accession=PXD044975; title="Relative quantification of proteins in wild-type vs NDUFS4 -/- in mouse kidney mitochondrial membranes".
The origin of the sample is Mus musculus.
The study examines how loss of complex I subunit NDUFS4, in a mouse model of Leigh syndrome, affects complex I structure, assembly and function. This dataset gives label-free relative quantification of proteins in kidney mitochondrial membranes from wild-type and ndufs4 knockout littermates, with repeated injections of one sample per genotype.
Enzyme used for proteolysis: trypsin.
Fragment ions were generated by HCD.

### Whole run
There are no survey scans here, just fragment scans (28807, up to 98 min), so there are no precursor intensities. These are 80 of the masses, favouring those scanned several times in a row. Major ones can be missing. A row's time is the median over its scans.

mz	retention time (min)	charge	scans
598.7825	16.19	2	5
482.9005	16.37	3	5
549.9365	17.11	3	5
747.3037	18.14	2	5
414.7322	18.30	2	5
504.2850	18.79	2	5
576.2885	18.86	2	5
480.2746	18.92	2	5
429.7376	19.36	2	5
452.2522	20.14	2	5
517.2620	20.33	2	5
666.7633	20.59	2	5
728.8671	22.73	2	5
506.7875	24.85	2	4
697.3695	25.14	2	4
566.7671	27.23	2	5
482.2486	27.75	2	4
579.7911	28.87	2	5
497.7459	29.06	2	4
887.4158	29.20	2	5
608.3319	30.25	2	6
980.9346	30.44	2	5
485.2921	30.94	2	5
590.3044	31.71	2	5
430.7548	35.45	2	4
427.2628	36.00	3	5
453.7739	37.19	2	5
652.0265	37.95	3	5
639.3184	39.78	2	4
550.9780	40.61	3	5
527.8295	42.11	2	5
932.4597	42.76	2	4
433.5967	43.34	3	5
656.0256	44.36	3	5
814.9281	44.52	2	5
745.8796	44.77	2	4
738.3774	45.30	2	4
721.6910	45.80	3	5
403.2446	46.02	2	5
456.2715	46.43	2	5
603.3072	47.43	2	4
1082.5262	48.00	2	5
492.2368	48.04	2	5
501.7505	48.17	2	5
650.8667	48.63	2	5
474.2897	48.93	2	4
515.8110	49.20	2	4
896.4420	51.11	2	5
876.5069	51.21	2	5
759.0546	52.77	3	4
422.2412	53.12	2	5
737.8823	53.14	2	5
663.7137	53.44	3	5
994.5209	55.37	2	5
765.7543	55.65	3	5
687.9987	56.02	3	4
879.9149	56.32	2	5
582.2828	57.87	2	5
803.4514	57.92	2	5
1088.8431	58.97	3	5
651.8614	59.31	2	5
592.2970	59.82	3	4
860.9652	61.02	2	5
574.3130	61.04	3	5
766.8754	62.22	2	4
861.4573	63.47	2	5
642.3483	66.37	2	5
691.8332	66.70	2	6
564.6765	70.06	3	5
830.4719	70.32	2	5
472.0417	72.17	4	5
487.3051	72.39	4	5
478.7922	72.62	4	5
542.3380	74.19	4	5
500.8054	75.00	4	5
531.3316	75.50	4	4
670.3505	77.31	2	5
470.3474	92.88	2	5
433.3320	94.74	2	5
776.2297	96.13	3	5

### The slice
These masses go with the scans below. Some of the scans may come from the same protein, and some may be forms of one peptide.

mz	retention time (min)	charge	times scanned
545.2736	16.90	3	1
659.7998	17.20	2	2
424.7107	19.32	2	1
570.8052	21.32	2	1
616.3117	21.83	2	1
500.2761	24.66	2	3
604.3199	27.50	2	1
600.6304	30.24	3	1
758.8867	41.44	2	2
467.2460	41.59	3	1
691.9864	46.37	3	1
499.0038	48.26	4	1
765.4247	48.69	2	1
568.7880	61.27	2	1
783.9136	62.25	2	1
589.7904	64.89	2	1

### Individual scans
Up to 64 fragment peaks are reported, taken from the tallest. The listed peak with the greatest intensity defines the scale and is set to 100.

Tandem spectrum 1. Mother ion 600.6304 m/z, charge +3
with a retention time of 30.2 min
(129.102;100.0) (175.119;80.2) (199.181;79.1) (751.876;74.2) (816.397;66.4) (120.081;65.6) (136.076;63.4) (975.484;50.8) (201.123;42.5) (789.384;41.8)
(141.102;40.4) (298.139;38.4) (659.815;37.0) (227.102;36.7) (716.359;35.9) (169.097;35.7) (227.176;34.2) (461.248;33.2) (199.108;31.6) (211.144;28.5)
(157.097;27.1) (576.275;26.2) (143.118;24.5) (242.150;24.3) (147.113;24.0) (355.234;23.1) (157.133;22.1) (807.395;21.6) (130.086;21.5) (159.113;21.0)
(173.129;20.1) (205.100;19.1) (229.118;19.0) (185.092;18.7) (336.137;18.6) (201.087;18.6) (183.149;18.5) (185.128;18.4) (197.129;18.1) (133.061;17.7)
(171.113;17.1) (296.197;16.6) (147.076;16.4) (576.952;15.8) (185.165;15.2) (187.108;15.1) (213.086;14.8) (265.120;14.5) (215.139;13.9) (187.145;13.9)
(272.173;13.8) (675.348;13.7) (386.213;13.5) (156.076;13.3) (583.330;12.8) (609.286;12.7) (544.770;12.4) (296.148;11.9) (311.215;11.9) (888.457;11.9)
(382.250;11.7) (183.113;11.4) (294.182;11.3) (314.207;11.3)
Ions assigned: 175.12: y1 +R | 544.77: y8^2 | 609.29: y9^2 +E | 659.82: y10^2 +T | 716.36: y11^2 +L | 751.88: y12^2 +A | 816.40: y13^2 +E | 576.95: y14^3 +P | 169.10: b2 +AP | 298.14: b3 +E | 807.40: y13-H2O^2 | 141.10: a2
Sequences that fit:
- APEALTEEEQEELRR: near certain, 99%
Source protein: Tumor protein D52 (Tpd52, Q62393)

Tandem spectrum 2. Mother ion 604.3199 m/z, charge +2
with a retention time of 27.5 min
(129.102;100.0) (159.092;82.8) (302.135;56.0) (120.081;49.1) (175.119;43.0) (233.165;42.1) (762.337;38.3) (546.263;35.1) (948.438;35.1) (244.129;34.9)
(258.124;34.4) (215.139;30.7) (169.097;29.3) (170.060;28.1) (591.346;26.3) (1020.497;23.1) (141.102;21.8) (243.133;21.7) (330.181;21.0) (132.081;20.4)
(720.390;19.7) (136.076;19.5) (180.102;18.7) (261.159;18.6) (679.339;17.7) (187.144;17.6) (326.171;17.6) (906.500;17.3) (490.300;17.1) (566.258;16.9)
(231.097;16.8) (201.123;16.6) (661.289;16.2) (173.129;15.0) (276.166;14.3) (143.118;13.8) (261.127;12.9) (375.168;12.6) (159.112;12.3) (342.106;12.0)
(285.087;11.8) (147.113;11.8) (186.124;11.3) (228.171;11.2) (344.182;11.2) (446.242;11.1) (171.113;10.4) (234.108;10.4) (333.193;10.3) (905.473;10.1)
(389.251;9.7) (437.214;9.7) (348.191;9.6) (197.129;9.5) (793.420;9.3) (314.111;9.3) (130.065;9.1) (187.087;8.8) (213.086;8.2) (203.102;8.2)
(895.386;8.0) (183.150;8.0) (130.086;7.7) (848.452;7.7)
Ions assigned: none made
Sequences that fit: unidentified

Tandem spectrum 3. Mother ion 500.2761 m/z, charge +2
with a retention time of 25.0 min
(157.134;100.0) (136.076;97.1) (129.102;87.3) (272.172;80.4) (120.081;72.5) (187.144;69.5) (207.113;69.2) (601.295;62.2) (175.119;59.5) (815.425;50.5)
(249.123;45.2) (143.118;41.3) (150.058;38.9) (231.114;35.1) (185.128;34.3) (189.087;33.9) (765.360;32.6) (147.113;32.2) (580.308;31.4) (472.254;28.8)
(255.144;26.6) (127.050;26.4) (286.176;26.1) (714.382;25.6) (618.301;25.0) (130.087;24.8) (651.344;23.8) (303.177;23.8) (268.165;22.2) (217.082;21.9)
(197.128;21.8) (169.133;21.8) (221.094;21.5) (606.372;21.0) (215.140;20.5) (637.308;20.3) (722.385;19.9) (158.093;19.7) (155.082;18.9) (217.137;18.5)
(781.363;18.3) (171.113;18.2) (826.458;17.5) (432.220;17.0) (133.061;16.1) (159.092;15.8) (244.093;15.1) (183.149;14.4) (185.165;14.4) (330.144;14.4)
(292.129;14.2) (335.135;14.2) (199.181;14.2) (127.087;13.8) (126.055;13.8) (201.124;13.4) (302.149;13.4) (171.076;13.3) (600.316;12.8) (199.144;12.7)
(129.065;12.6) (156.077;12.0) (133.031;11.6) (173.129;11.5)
Ions assigned: 175.12: y1 +R | 272.17: y2 +P | 472.25: y4 +AE | 601.30: y5 +E | 714.38: y6 +I | 815.43: y7 +T | 185.13: b2 +AI | 286.18: b3 +T | 158.09: y1-NH3 | 255.14: y2-NH3 | 268.17: b3-H2O | 157.13: a2
Sequences that fit:
- AITIEAEPR: near certain, 99%
Source protein: NADH dehydrogenase [ubiquinone] iron-sulfur protein 8, mitochondrial (Ndufs8, Q8K3J1)

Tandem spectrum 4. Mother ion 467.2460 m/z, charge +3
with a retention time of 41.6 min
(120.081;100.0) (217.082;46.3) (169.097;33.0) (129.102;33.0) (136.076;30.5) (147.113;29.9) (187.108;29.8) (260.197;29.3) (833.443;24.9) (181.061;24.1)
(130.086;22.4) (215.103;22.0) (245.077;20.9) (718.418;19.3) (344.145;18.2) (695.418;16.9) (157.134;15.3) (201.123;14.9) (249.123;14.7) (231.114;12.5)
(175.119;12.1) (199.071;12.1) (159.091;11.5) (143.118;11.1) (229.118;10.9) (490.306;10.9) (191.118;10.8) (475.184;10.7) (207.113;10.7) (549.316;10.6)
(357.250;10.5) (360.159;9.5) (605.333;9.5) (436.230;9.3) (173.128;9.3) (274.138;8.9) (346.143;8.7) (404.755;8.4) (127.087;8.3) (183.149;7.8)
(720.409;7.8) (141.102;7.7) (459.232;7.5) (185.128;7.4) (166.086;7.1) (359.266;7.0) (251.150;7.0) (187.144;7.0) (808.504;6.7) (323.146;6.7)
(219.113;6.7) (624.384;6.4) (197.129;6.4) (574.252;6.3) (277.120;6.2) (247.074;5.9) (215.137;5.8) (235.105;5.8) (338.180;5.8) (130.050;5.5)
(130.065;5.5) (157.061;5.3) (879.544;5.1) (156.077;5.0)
Ions assigned: 147.11: y1 +K | 260.20: y2 +I | 187.14: y3^2 +L | 624.38: y5 +NH | 695.42: y6 +A | 808.50: y7 +L | 404.76: y7^2 | 879.54: y8 +A | 245.08: b2 +DE | 129.10: y1-H2O | 130.09: y1-NH3 | 217.08: a2 | 323.15: internal ANH | 436.23: internal LANH | 120.08: imm. F
Sequences that fit:
- DEEFALANHLIK: near certain, 99%
Source protein: EH domain-containing protein 1 (Ehd1, Q9WVK4) (or a close relative)

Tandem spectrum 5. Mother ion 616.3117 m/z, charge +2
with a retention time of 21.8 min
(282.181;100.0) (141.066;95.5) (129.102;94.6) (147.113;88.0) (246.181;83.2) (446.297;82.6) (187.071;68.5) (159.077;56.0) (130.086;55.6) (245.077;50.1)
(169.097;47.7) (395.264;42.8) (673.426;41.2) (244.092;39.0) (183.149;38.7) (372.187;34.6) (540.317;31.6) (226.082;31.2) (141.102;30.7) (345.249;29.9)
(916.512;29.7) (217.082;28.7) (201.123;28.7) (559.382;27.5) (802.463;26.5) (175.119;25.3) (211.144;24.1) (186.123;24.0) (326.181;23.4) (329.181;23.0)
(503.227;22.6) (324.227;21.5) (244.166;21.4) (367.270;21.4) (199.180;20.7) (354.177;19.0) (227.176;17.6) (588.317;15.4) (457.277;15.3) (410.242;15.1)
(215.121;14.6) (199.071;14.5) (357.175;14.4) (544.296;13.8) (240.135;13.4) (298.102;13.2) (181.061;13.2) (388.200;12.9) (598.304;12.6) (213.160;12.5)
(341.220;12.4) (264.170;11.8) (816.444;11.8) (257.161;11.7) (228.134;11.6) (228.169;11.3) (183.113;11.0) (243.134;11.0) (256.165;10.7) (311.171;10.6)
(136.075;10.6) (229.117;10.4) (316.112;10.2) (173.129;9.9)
Ions assigned: 147.11: y1 +K | 246.18: y2 +V | 345.25: y3 +V | 446.30: y4 +T | 559.38: y5 +I | 673.43: y6 +N | 802.46: y7 +E | 916.51: y8 +N | 187.07: b2 +AD | 316.11: b3 +E | 129.10: y1-H2O | 130.09: y1-NH3 | 228.17: y2-H2O | 298.10: b3-H2O | 159.08: a2 | 311.17: internal NIT-H2O | 329.18: internal NIT | 357.18: internal ENI
Sequences that fit:
- ADENENITVVK: near certain, 99%
Source protein: MICOS complex subunit Mic19 (Chchd3, Q9CRB9)

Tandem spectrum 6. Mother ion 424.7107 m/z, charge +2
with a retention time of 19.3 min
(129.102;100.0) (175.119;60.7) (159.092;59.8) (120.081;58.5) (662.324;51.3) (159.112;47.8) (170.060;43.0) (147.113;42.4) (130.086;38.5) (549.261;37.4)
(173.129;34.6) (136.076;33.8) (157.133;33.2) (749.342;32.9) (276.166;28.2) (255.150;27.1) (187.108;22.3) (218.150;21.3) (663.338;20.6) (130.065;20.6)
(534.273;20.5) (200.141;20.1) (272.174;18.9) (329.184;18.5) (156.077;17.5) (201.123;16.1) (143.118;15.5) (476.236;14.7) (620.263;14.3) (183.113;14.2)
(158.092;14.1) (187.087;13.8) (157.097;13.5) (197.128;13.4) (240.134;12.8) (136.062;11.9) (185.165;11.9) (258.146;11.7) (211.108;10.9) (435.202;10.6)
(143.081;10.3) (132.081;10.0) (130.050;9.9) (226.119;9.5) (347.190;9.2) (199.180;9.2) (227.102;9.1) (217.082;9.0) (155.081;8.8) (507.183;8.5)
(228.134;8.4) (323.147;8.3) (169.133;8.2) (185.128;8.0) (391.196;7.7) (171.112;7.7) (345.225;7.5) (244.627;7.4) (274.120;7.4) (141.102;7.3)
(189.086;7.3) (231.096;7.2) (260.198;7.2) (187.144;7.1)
Ions assigned: 147.11: y1 +K | 218.15: y2 +A | 347.19: y3 +E | 476.24: y4 +E | 662.32: y5 +W | 749.34: y6 +S | 187.11: b2 +VS | 129.10: y1-H2O | 130.09: y1-NH3 | 200.14: y2-H2O | 201.12: y2-NH3 | 329.18: y3-H2O | 323.15: y5-NH3^2 | 159.11: a2 | 159.09: imm. W
Sequences that fit:
- VSWEEAK: near certain, 99%
Source protein: NADPH-dependent 3-keto-steroid reductase Hsd3b4 (Hsd3b4, Q61767) (or a close relative)

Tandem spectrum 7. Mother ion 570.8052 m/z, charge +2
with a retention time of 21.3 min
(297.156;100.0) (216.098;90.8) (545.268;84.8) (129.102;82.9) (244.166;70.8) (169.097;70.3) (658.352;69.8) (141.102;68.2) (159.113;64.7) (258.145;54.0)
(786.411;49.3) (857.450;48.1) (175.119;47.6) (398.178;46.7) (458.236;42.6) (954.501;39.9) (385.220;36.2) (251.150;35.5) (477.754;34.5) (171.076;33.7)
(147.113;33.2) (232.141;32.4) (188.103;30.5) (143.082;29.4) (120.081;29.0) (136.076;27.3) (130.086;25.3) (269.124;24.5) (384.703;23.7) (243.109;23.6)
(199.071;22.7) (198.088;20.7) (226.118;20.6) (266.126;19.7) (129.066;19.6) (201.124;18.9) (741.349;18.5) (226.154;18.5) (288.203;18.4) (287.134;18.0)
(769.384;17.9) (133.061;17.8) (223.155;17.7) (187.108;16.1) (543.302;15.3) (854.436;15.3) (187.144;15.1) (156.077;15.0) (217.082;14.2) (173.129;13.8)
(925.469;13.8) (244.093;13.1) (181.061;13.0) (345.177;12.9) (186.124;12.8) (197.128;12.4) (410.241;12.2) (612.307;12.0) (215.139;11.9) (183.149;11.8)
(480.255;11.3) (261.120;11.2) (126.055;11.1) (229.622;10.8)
Ions assigned: 175.12: y1 +R | 232.14: y2 +G | 458.24: y4 +PE | 545.27: y5 +S | 658.35: y6 +I | 786.41: y7 +Q | 857.45: y8 +A | 954.50: y9 +P | 477.75: y9^2 | 187.11: b2 +SV | 769.38: y7-NH3 | 384.70: y7-H2O^2 | 169.10: b2-H2O | 159.11: a2 | 297.16: internal PAQ | 410.24: internal PAQI
Sequences that fit:
- SVPAQISPEGR: near certain, 99%
Source protein: Talin-1 (Tln1, P26039)

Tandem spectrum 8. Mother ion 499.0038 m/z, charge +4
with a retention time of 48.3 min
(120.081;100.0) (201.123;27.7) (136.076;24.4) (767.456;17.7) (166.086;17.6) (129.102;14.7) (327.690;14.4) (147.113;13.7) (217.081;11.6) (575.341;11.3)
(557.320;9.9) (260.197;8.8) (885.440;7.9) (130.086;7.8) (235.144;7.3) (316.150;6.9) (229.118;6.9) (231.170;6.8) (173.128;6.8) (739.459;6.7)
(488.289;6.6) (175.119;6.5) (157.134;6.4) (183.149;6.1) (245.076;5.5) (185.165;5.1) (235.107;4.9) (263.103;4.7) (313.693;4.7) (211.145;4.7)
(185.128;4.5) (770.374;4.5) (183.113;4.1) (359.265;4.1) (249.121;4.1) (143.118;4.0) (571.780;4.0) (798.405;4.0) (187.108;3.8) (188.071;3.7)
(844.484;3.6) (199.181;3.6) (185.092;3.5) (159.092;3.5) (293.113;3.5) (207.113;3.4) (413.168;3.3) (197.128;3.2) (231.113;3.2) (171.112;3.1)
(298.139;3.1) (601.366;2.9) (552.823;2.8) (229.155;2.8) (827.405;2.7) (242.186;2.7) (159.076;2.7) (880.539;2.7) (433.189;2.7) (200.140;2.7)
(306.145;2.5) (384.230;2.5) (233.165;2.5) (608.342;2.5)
Ions assigned: 147.11: y1 +K | 260.20: y2 +I | 359.27: y3 +V | 575.34: y5 +SE | 263.10: b2 +FD | 827.41: b7 | 571.78: b10^2 +ISD | 129.10: y1-H2O | 130.09: y1-NH3 | 242.19: y2-H2O | 235.11: a2 | 306.15: a3 | 298.14: internal DIS-H2O | 316.15: internal DIS | 120.08: imm. F
Sequences that fit:
- FDAHKLDISDEFSEVIK: very likely, 90%
Source protein: EH domain-containing protein 1 (Ehd1, Q9WVK4) (or a close relative)

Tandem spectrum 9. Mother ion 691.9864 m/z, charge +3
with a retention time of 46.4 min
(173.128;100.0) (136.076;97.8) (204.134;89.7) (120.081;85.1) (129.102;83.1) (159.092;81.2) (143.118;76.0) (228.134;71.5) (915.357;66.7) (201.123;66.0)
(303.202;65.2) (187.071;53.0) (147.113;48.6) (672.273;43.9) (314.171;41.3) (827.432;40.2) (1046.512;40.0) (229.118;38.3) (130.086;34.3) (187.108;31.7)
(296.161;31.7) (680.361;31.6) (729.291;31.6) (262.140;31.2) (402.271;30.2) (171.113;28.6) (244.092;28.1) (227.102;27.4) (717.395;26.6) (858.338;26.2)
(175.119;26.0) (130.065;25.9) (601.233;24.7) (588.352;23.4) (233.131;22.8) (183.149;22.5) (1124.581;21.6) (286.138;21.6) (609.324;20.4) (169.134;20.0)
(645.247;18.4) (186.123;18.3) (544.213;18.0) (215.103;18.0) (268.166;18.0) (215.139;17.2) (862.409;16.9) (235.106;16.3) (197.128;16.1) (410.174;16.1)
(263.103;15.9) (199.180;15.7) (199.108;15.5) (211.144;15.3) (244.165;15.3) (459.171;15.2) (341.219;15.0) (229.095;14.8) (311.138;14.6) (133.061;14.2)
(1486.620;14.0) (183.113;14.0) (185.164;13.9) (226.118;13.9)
Ions assigned: 147.11: y1 +K | 204.13: y2 +G | 303.20: y3 +V | 402.27: y4 +V | 588.35: y5 +W | 717.40: y6 +E | 1046.51: y9 +DDV | 544.21: b5 | 601.23: b6 +G | 672.27: b7 +A | 729.29: b8 +G | 858.34: b9 +E | 915.36: b10 +G | 1486.62: b15 | 129.10: y1-H2O | 130.09: y1-NH3 | 186.12: y2-H2O | 187.11: y2-NH3 | 244.09: internal GEG | 286.14: internal GID | 459.17: internal DDVE | 136.08: imm. Y | 159.09: imm. W
Sequences that fit:
- HGYGEGAGEGIDDVEWVVGK: near certain, 99%
Source protein: EH domain-containing protein 1 (Ehd1, Q9WVK4)

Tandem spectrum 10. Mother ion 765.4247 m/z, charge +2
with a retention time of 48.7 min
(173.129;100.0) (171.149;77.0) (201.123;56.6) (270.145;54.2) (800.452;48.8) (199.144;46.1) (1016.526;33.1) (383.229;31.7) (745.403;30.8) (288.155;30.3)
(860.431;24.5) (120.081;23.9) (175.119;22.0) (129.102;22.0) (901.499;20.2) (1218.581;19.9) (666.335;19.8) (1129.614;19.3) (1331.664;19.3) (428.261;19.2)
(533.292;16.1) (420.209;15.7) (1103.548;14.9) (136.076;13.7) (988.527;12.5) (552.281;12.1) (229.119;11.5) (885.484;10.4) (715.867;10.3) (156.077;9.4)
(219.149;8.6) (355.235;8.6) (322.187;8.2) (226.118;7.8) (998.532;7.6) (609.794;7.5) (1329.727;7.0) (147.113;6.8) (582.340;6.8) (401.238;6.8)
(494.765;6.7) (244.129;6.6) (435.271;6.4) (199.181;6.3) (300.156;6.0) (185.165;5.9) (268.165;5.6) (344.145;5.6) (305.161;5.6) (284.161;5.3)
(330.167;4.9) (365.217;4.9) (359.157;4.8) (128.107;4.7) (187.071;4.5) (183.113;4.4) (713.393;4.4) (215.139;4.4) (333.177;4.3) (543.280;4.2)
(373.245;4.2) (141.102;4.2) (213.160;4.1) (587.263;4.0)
Ions assigned: 147.11: y1 +K | 333.18: y3 +GE | 420.21: y4 +S | 533.29: y5 +L | 800.45: y8 +PGI | 901.50: y9 +T | 1016.53: y10 +D | 1129.61: y11 +I | 1329.73: y13 +SI | 201.12: b2 +SI | 288.16: b3 +S | 401.24: b4 +I | 129.10: y1-H2O | 713.39: y14-NH3^2 | 183.11: b2-H2O | 270.15: b3-H2O | 383.23: b4-H2O | 173.13: a2 | 373.25: a4 | 187.07: internal GE | 229.12: internal ID | 268.17: internal PGI | 330.17: internal IDT
Sequences that fit:
- SISIIDTPGILSGEK: near certain, 99%
Source protein: EH domain-containing protein 1 (Ehd1, Q9WVK4)

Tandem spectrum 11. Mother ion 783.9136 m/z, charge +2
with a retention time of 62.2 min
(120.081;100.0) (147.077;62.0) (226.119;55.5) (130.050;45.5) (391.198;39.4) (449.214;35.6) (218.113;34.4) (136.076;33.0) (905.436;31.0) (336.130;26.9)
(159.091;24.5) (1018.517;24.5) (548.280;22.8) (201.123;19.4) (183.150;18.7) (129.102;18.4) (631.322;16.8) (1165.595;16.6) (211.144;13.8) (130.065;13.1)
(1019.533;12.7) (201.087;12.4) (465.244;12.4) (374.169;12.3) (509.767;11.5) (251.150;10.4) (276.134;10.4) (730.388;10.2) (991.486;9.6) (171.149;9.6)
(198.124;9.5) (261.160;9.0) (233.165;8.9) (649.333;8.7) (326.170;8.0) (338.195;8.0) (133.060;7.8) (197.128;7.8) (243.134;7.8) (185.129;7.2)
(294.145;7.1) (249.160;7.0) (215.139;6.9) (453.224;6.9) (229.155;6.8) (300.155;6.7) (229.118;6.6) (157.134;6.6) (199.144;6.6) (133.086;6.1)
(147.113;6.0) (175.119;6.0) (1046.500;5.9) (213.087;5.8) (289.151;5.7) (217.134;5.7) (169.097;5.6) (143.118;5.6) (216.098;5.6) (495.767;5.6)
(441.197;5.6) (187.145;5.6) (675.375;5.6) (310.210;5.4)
Ions assigned: 147.08: y1 +Q | 218.11: y2 +A | 289.15: y3 +A | 251.15: b2 +HL | 465.24: b4 +VD | 675.38: b6 +PI | 905.44: b8 +DD | 453.22: b8^2 | 1018.52: b9 +I | 509.77: b9^2 | 1165.60: b10 +F | 130.05: y1-NH3 | 201.09: y2-NH3 | 326.17: internal DPI | 441.20: internal DPID | 120.08: imm. F
Sequences that fit:
- HLVDPIDDIFLAAQ: near certain, 99%
Source protein: D-glutamate cyclase, mitochondrial (Dglucy, Q8BH86)

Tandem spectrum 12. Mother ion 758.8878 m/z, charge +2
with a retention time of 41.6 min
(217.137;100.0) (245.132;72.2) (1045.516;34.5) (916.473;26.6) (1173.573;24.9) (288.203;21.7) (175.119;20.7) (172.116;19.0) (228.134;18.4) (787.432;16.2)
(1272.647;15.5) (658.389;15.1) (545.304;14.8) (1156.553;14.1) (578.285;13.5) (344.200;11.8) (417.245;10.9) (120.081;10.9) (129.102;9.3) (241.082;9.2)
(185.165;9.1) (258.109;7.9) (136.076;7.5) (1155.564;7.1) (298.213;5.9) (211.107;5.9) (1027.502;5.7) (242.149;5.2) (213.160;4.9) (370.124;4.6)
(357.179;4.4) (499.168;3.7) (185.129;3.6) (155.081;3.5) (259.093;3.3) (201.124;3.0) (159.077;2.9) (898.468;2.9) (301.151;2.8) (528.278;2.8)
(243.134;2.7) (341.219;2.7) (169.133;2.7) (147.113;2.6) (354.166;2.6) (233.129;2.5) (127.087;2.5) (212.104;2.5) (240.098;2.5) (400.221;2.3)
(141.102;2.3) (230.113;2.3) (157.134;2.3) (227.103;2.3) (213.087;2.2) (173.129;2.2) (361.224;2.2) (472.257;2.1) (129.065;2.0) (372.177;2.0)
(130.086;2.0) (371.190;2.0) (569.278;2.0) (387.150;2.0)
Ions assigned: 175.12: y1 +R | 288.20: y2 +I | 417.25: y3 +E | 545.30: y4 +Q | 658.39: y5 +L | 787.43: y6 +E | 916.47: y7 +E | 1045.52: y8 +E | 1173.57: y9 +Q | 1272.65: y10 +V | 245.13: b2 +ML | 344.20: b3 +V | 472.26: b4 +Q | 400.22: y3-NH3 | 528.28: y4-NH3 | 898.47: y7-H2O | 1027.50: y8-H2O | 1155.56: y9-H2O | 1156.55: y9-NH3 | 578.29: y9-H2O^2 | 217.14: a2 | 185.17: internal LV-CO | 213.16: internal LV | 228.13: internal VQ | 230.11: internal QE-CO | 240.10: internal QE-H2O | 241.08: internal EE-H2O | 242.15: internal LQ | 243.13: internal EL | 258.11: internal QE | 259.09: internal EE | 341.22: internal LVQ | 354.17: internal EEL-H2O | 357.18: internal VQE | 371.19: internal ELQ | 372.18: internal EEL | 387.15: internal QEE
Sequences that fit:
- MLVQEEELQEIR: near certain, 99%
Source protein: NADPH-dependent 3-keto-steroid reductase Hsd3b4 (Hsd3b4, Q61767) (or a close relative)

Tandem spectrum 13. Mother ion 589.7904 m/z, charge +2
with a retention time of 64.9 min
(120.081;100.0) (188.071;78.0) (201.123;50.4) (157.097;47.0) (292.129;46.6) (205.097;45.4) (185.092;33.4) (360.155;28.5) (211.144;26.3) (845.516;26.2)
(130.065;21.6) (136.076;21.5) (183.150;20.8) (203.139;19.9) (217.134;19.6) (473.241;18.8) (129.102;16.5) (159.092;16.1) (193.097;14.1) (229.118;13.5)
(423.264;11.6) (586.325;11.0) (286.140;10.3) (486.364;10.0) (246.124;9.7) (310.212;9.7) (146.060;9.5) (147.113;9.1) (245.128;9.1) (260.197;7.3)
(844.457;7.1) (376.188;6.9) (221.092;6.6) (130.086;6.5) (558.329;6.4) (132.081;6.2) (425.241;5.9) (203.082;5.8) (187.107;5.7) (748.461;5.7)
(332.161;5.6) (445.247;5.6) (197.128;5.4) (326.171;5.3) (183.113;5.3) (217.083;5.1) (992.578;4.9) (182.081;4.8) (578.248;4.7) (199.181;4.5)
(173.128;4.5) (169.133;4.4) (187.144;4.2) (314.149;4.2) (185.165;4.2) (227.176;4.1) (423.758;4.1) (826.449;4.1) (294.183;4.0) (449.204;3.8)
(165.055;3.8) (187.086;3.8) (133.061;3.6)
Ions assigned: 205.10: y1 +W | 292.13: y2 +S | 229.12: b2 +DL | 286.14: b3 +G | 449.20: b4 +Y | 578.25: b5 +E | 187.09: y1-H2O | 201.12: a2 | 310.21: internal PLV | 136.08: imm. Y | 159.09: imm. W
Sequences that fit:
- DLGYEPLVSW: near certain, 99%
Source protein: NADPH-dependent 3-keto-steroid reductase Hsd3b4 (Hsd3b4, Q61767) (or a close relative)

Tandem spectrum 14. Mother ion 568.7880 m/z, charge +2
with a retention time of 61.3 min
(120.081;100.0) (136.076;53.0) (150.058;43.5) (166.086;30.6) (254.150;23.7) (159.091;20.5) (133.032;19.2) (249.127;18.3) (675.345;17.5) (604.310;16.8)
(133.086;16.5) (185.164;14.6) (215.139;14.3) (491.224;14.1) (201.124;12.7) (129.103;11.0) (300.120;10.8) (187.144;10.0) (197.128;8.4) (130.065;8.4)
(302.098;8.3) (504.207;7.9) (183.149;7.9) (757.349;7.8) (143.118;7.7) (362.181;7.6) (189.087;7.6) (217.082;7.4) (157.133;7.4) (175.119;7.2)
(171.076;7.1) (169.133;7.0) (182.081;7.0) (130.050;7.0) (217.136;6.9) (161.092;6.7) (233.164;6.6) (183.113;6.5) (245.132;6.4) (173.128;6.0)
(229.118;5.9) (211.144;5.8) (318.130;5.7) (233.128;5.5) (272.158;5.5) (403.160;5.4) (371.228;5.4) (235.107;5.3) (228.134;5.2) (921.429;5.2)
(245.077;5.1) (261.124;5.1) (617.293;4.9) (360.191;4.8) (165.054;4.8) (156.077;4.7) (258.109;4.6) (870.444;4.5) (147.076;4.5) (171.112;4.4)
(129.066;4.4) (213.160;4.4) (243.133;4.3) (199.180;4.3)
Ions assigned: 150.06: y1 +M | 249.13: y2 +V | 189.09: b2 +TS | 318.13: b3 +E | 504.21: b4 +W | 617.29: b5 +I | 171.08: b2-H2O | 300.12: b3-H2O | 757.35: b7-H2O | 870.44: b8-H2O | 161.09: a2 | 159.09: imm. W
Sequences that fit:
- TSEWIGTLVM: near certain, 99%
Source protein: NADPH-dependent 3-keto-steroid reductase Hsd3b4 (Hsd3b4, Q61767)

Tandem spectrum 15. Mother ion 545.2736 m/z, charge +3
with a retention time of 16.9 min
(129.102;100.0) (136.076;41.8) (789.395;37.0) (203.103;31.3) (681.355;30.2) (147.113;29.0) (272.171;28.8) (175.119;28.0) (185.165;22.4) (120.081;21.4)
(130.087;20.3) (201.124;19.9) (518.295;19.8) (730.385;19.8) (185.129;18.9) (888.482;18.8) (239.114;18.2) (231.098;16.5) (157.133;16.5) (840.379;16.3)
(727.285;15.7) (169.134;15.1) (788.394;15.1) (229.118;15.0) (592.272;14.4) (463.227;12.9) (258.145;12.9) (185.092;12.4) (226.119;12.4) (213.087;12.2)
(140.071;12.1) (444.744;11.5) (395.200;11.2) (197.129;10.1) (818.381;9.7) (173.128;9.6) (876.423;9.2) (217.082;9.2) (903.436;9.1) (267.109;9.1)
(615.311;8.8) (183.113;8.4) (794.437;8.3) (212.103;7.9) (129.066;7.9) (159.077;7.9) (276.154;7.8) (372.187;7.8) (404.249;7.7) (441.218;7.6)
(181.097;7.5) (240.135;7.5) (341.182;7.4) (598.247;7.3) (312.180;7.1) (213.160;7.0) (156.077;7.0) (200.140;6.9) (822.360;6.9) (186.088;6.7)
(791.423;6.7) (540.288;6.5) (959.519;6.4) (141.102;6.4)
Ions assigned: 147.11: y1 +K | 276.15: y2 +E | 404.25: y3 +K | 518.30: y4 +N | 681.36: y5 +Y | 341.18: y5^2 | 794.44: y6 +L | 231.10: b2 +TE | 598.25: b5 +THE | 727.29: b6 +E | 840.38: b7 +L | 129.10: y1-H2O | 130.09: y1-NH3 | 258.15: y2-H2O | 213.09: b2-H2O | 822.36: b7-H2O | 203.10: a2 | 372.19: internal NKE | 136.08: imm. Y
Sequences that fit:
- TETHEELLYNKEK: near certain, 99%
Source protein: NADH dehydrogenase [ubiquinone] iron-sulfur protein 8, mitochondrial (Ndufs8, Q8K3J1)

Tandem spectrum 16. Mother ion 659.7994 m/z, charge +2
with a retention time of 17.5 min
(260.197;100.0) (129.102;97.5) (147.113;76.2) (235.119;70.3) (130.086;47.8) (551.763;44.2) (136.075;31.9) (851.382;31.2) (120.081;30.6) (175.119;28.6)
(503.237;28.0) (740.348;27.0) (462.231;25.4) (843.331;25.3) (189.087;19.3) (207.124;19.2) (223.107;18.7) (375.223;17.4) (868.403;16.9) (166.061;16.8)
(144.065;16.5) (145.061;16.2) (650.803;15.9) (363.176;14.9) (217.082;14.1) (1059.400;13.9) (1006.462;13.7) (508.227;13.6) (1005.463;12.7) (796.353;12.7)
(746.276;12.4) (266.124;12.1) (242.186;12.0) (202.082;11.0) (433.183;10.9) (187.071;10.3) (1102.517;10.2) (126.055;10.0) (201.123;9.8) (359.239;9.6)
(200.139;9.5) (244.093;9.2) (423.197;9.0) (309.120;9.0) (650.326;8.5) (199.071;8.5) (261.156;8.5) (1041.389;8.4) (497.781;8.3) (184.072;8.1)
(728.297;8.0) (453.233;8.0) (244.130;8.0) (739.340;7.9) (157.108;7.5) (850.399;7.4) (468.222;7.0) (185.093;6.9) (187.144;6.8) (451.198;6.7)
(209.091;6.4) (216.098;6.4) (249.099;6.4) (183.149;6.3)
Ions assigned: 147.11: y1 +K | 260.20: y2 +L | 375.22: y3 +D | 740.35: y6 +SYD | 868.40: y7 +Q | 1005.46: y8 +H | 503.24: y8^2 | 1102.52: y9 +P | 551.76: y9^2 | 217.08: b2 +DT | 451.20: b4 +PH | 1059.40: b9 | 129.10: y1-H2O | 130.09: y1-NH3 | 242.19: y2-H2O | 850.40: y7-H2O | 851.38: y7-NH3 | 199.07: b2-H2O | 433.18: b4-H2O | 1041.39: b9-H2O | 189.09: a2 | 423.20: a4 | 207.12: internal PH-CO | 216.10: internal QS | 235.12: internal PH | 266.12: internal HQ | 363.18: internal PHQ | 728.30: internal PHQSYD | 136.08: imm. Y | 1006.46: y8+i
Sequences that fit:
- DTPHQSYDDLK: near certain, 99%
Source protein: NADPH-dependent 3-keto-steroid reductase Hsd3b4 (Hsd3b4, Q61767)

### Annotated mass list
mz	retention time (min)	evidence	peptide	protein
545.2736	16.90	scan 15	TETHEELLYNKEK	Ndufs8
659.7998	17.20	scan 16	DTPHQSYDDLK	Hsd3b4
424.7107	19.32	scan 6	VSWEEAK	Hsd3b4 (or a close relative)
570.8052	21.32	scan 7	SVPAQISPEGR	Tln1
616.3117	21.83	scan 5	ADENENITVVK	Chchd3
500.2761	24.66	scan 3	AITIEAEPR	Ndufs8
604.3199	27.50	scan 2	unknown	-
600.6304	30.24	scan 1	APEALTEEEQEELRR	Tpd52
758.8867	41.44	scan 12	MLVQEEELQEIR	Hsd3b4 (or a close relative)
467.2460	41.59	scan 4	DEEFALANHLIK	Ehd1 (or a close relative)
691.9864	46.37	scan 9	HGYGEGAGEGIDDVEWVVGK	Ehd1
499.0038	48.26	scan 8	FDAHKLDISDEFSEVIK	Ehd1 (or a close relative)
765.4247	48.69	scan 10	SISIIDTPGILSGEK	Ehd1
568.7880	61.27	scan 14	TSEWIGTLVM	Hsd3b4
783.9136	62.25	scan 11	HLVDPIDDIFLAAQ	Dglucy
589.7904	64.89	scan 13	DLGYEPLVSW	Hsd3b4 (or a close relative)

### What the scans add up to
- Scans 3 and 15: 2 peptides of NADH dehydrogenase [ubiquinone] iron-sulfur protein 8, mitochondrial (Ndufs8, Q8K3J1). These scans cover residues 127-135 and 177-189 of its 212 residues.
- Scans 4, 8, 9 and 10: 4 peptides of EH domain-containing protein 1 (Ehd1, Q9WVK4). These scans cover residues 148-162, 189-205, 424-443 and 498-509 of its 534 residues. 2 of the peptides could also come from a close relative.
- Scans 6, 12, 13, 14 and 16: 5 peptides of NADPH-dependent 3-keto-steroid reductase Hsd3b4 (Hsd3b4, Q61767). These scans cover residues 22-33, 259-269, 337-350 and 353-362 of its 373 residues. 3 of the peptides could also come from a close relative.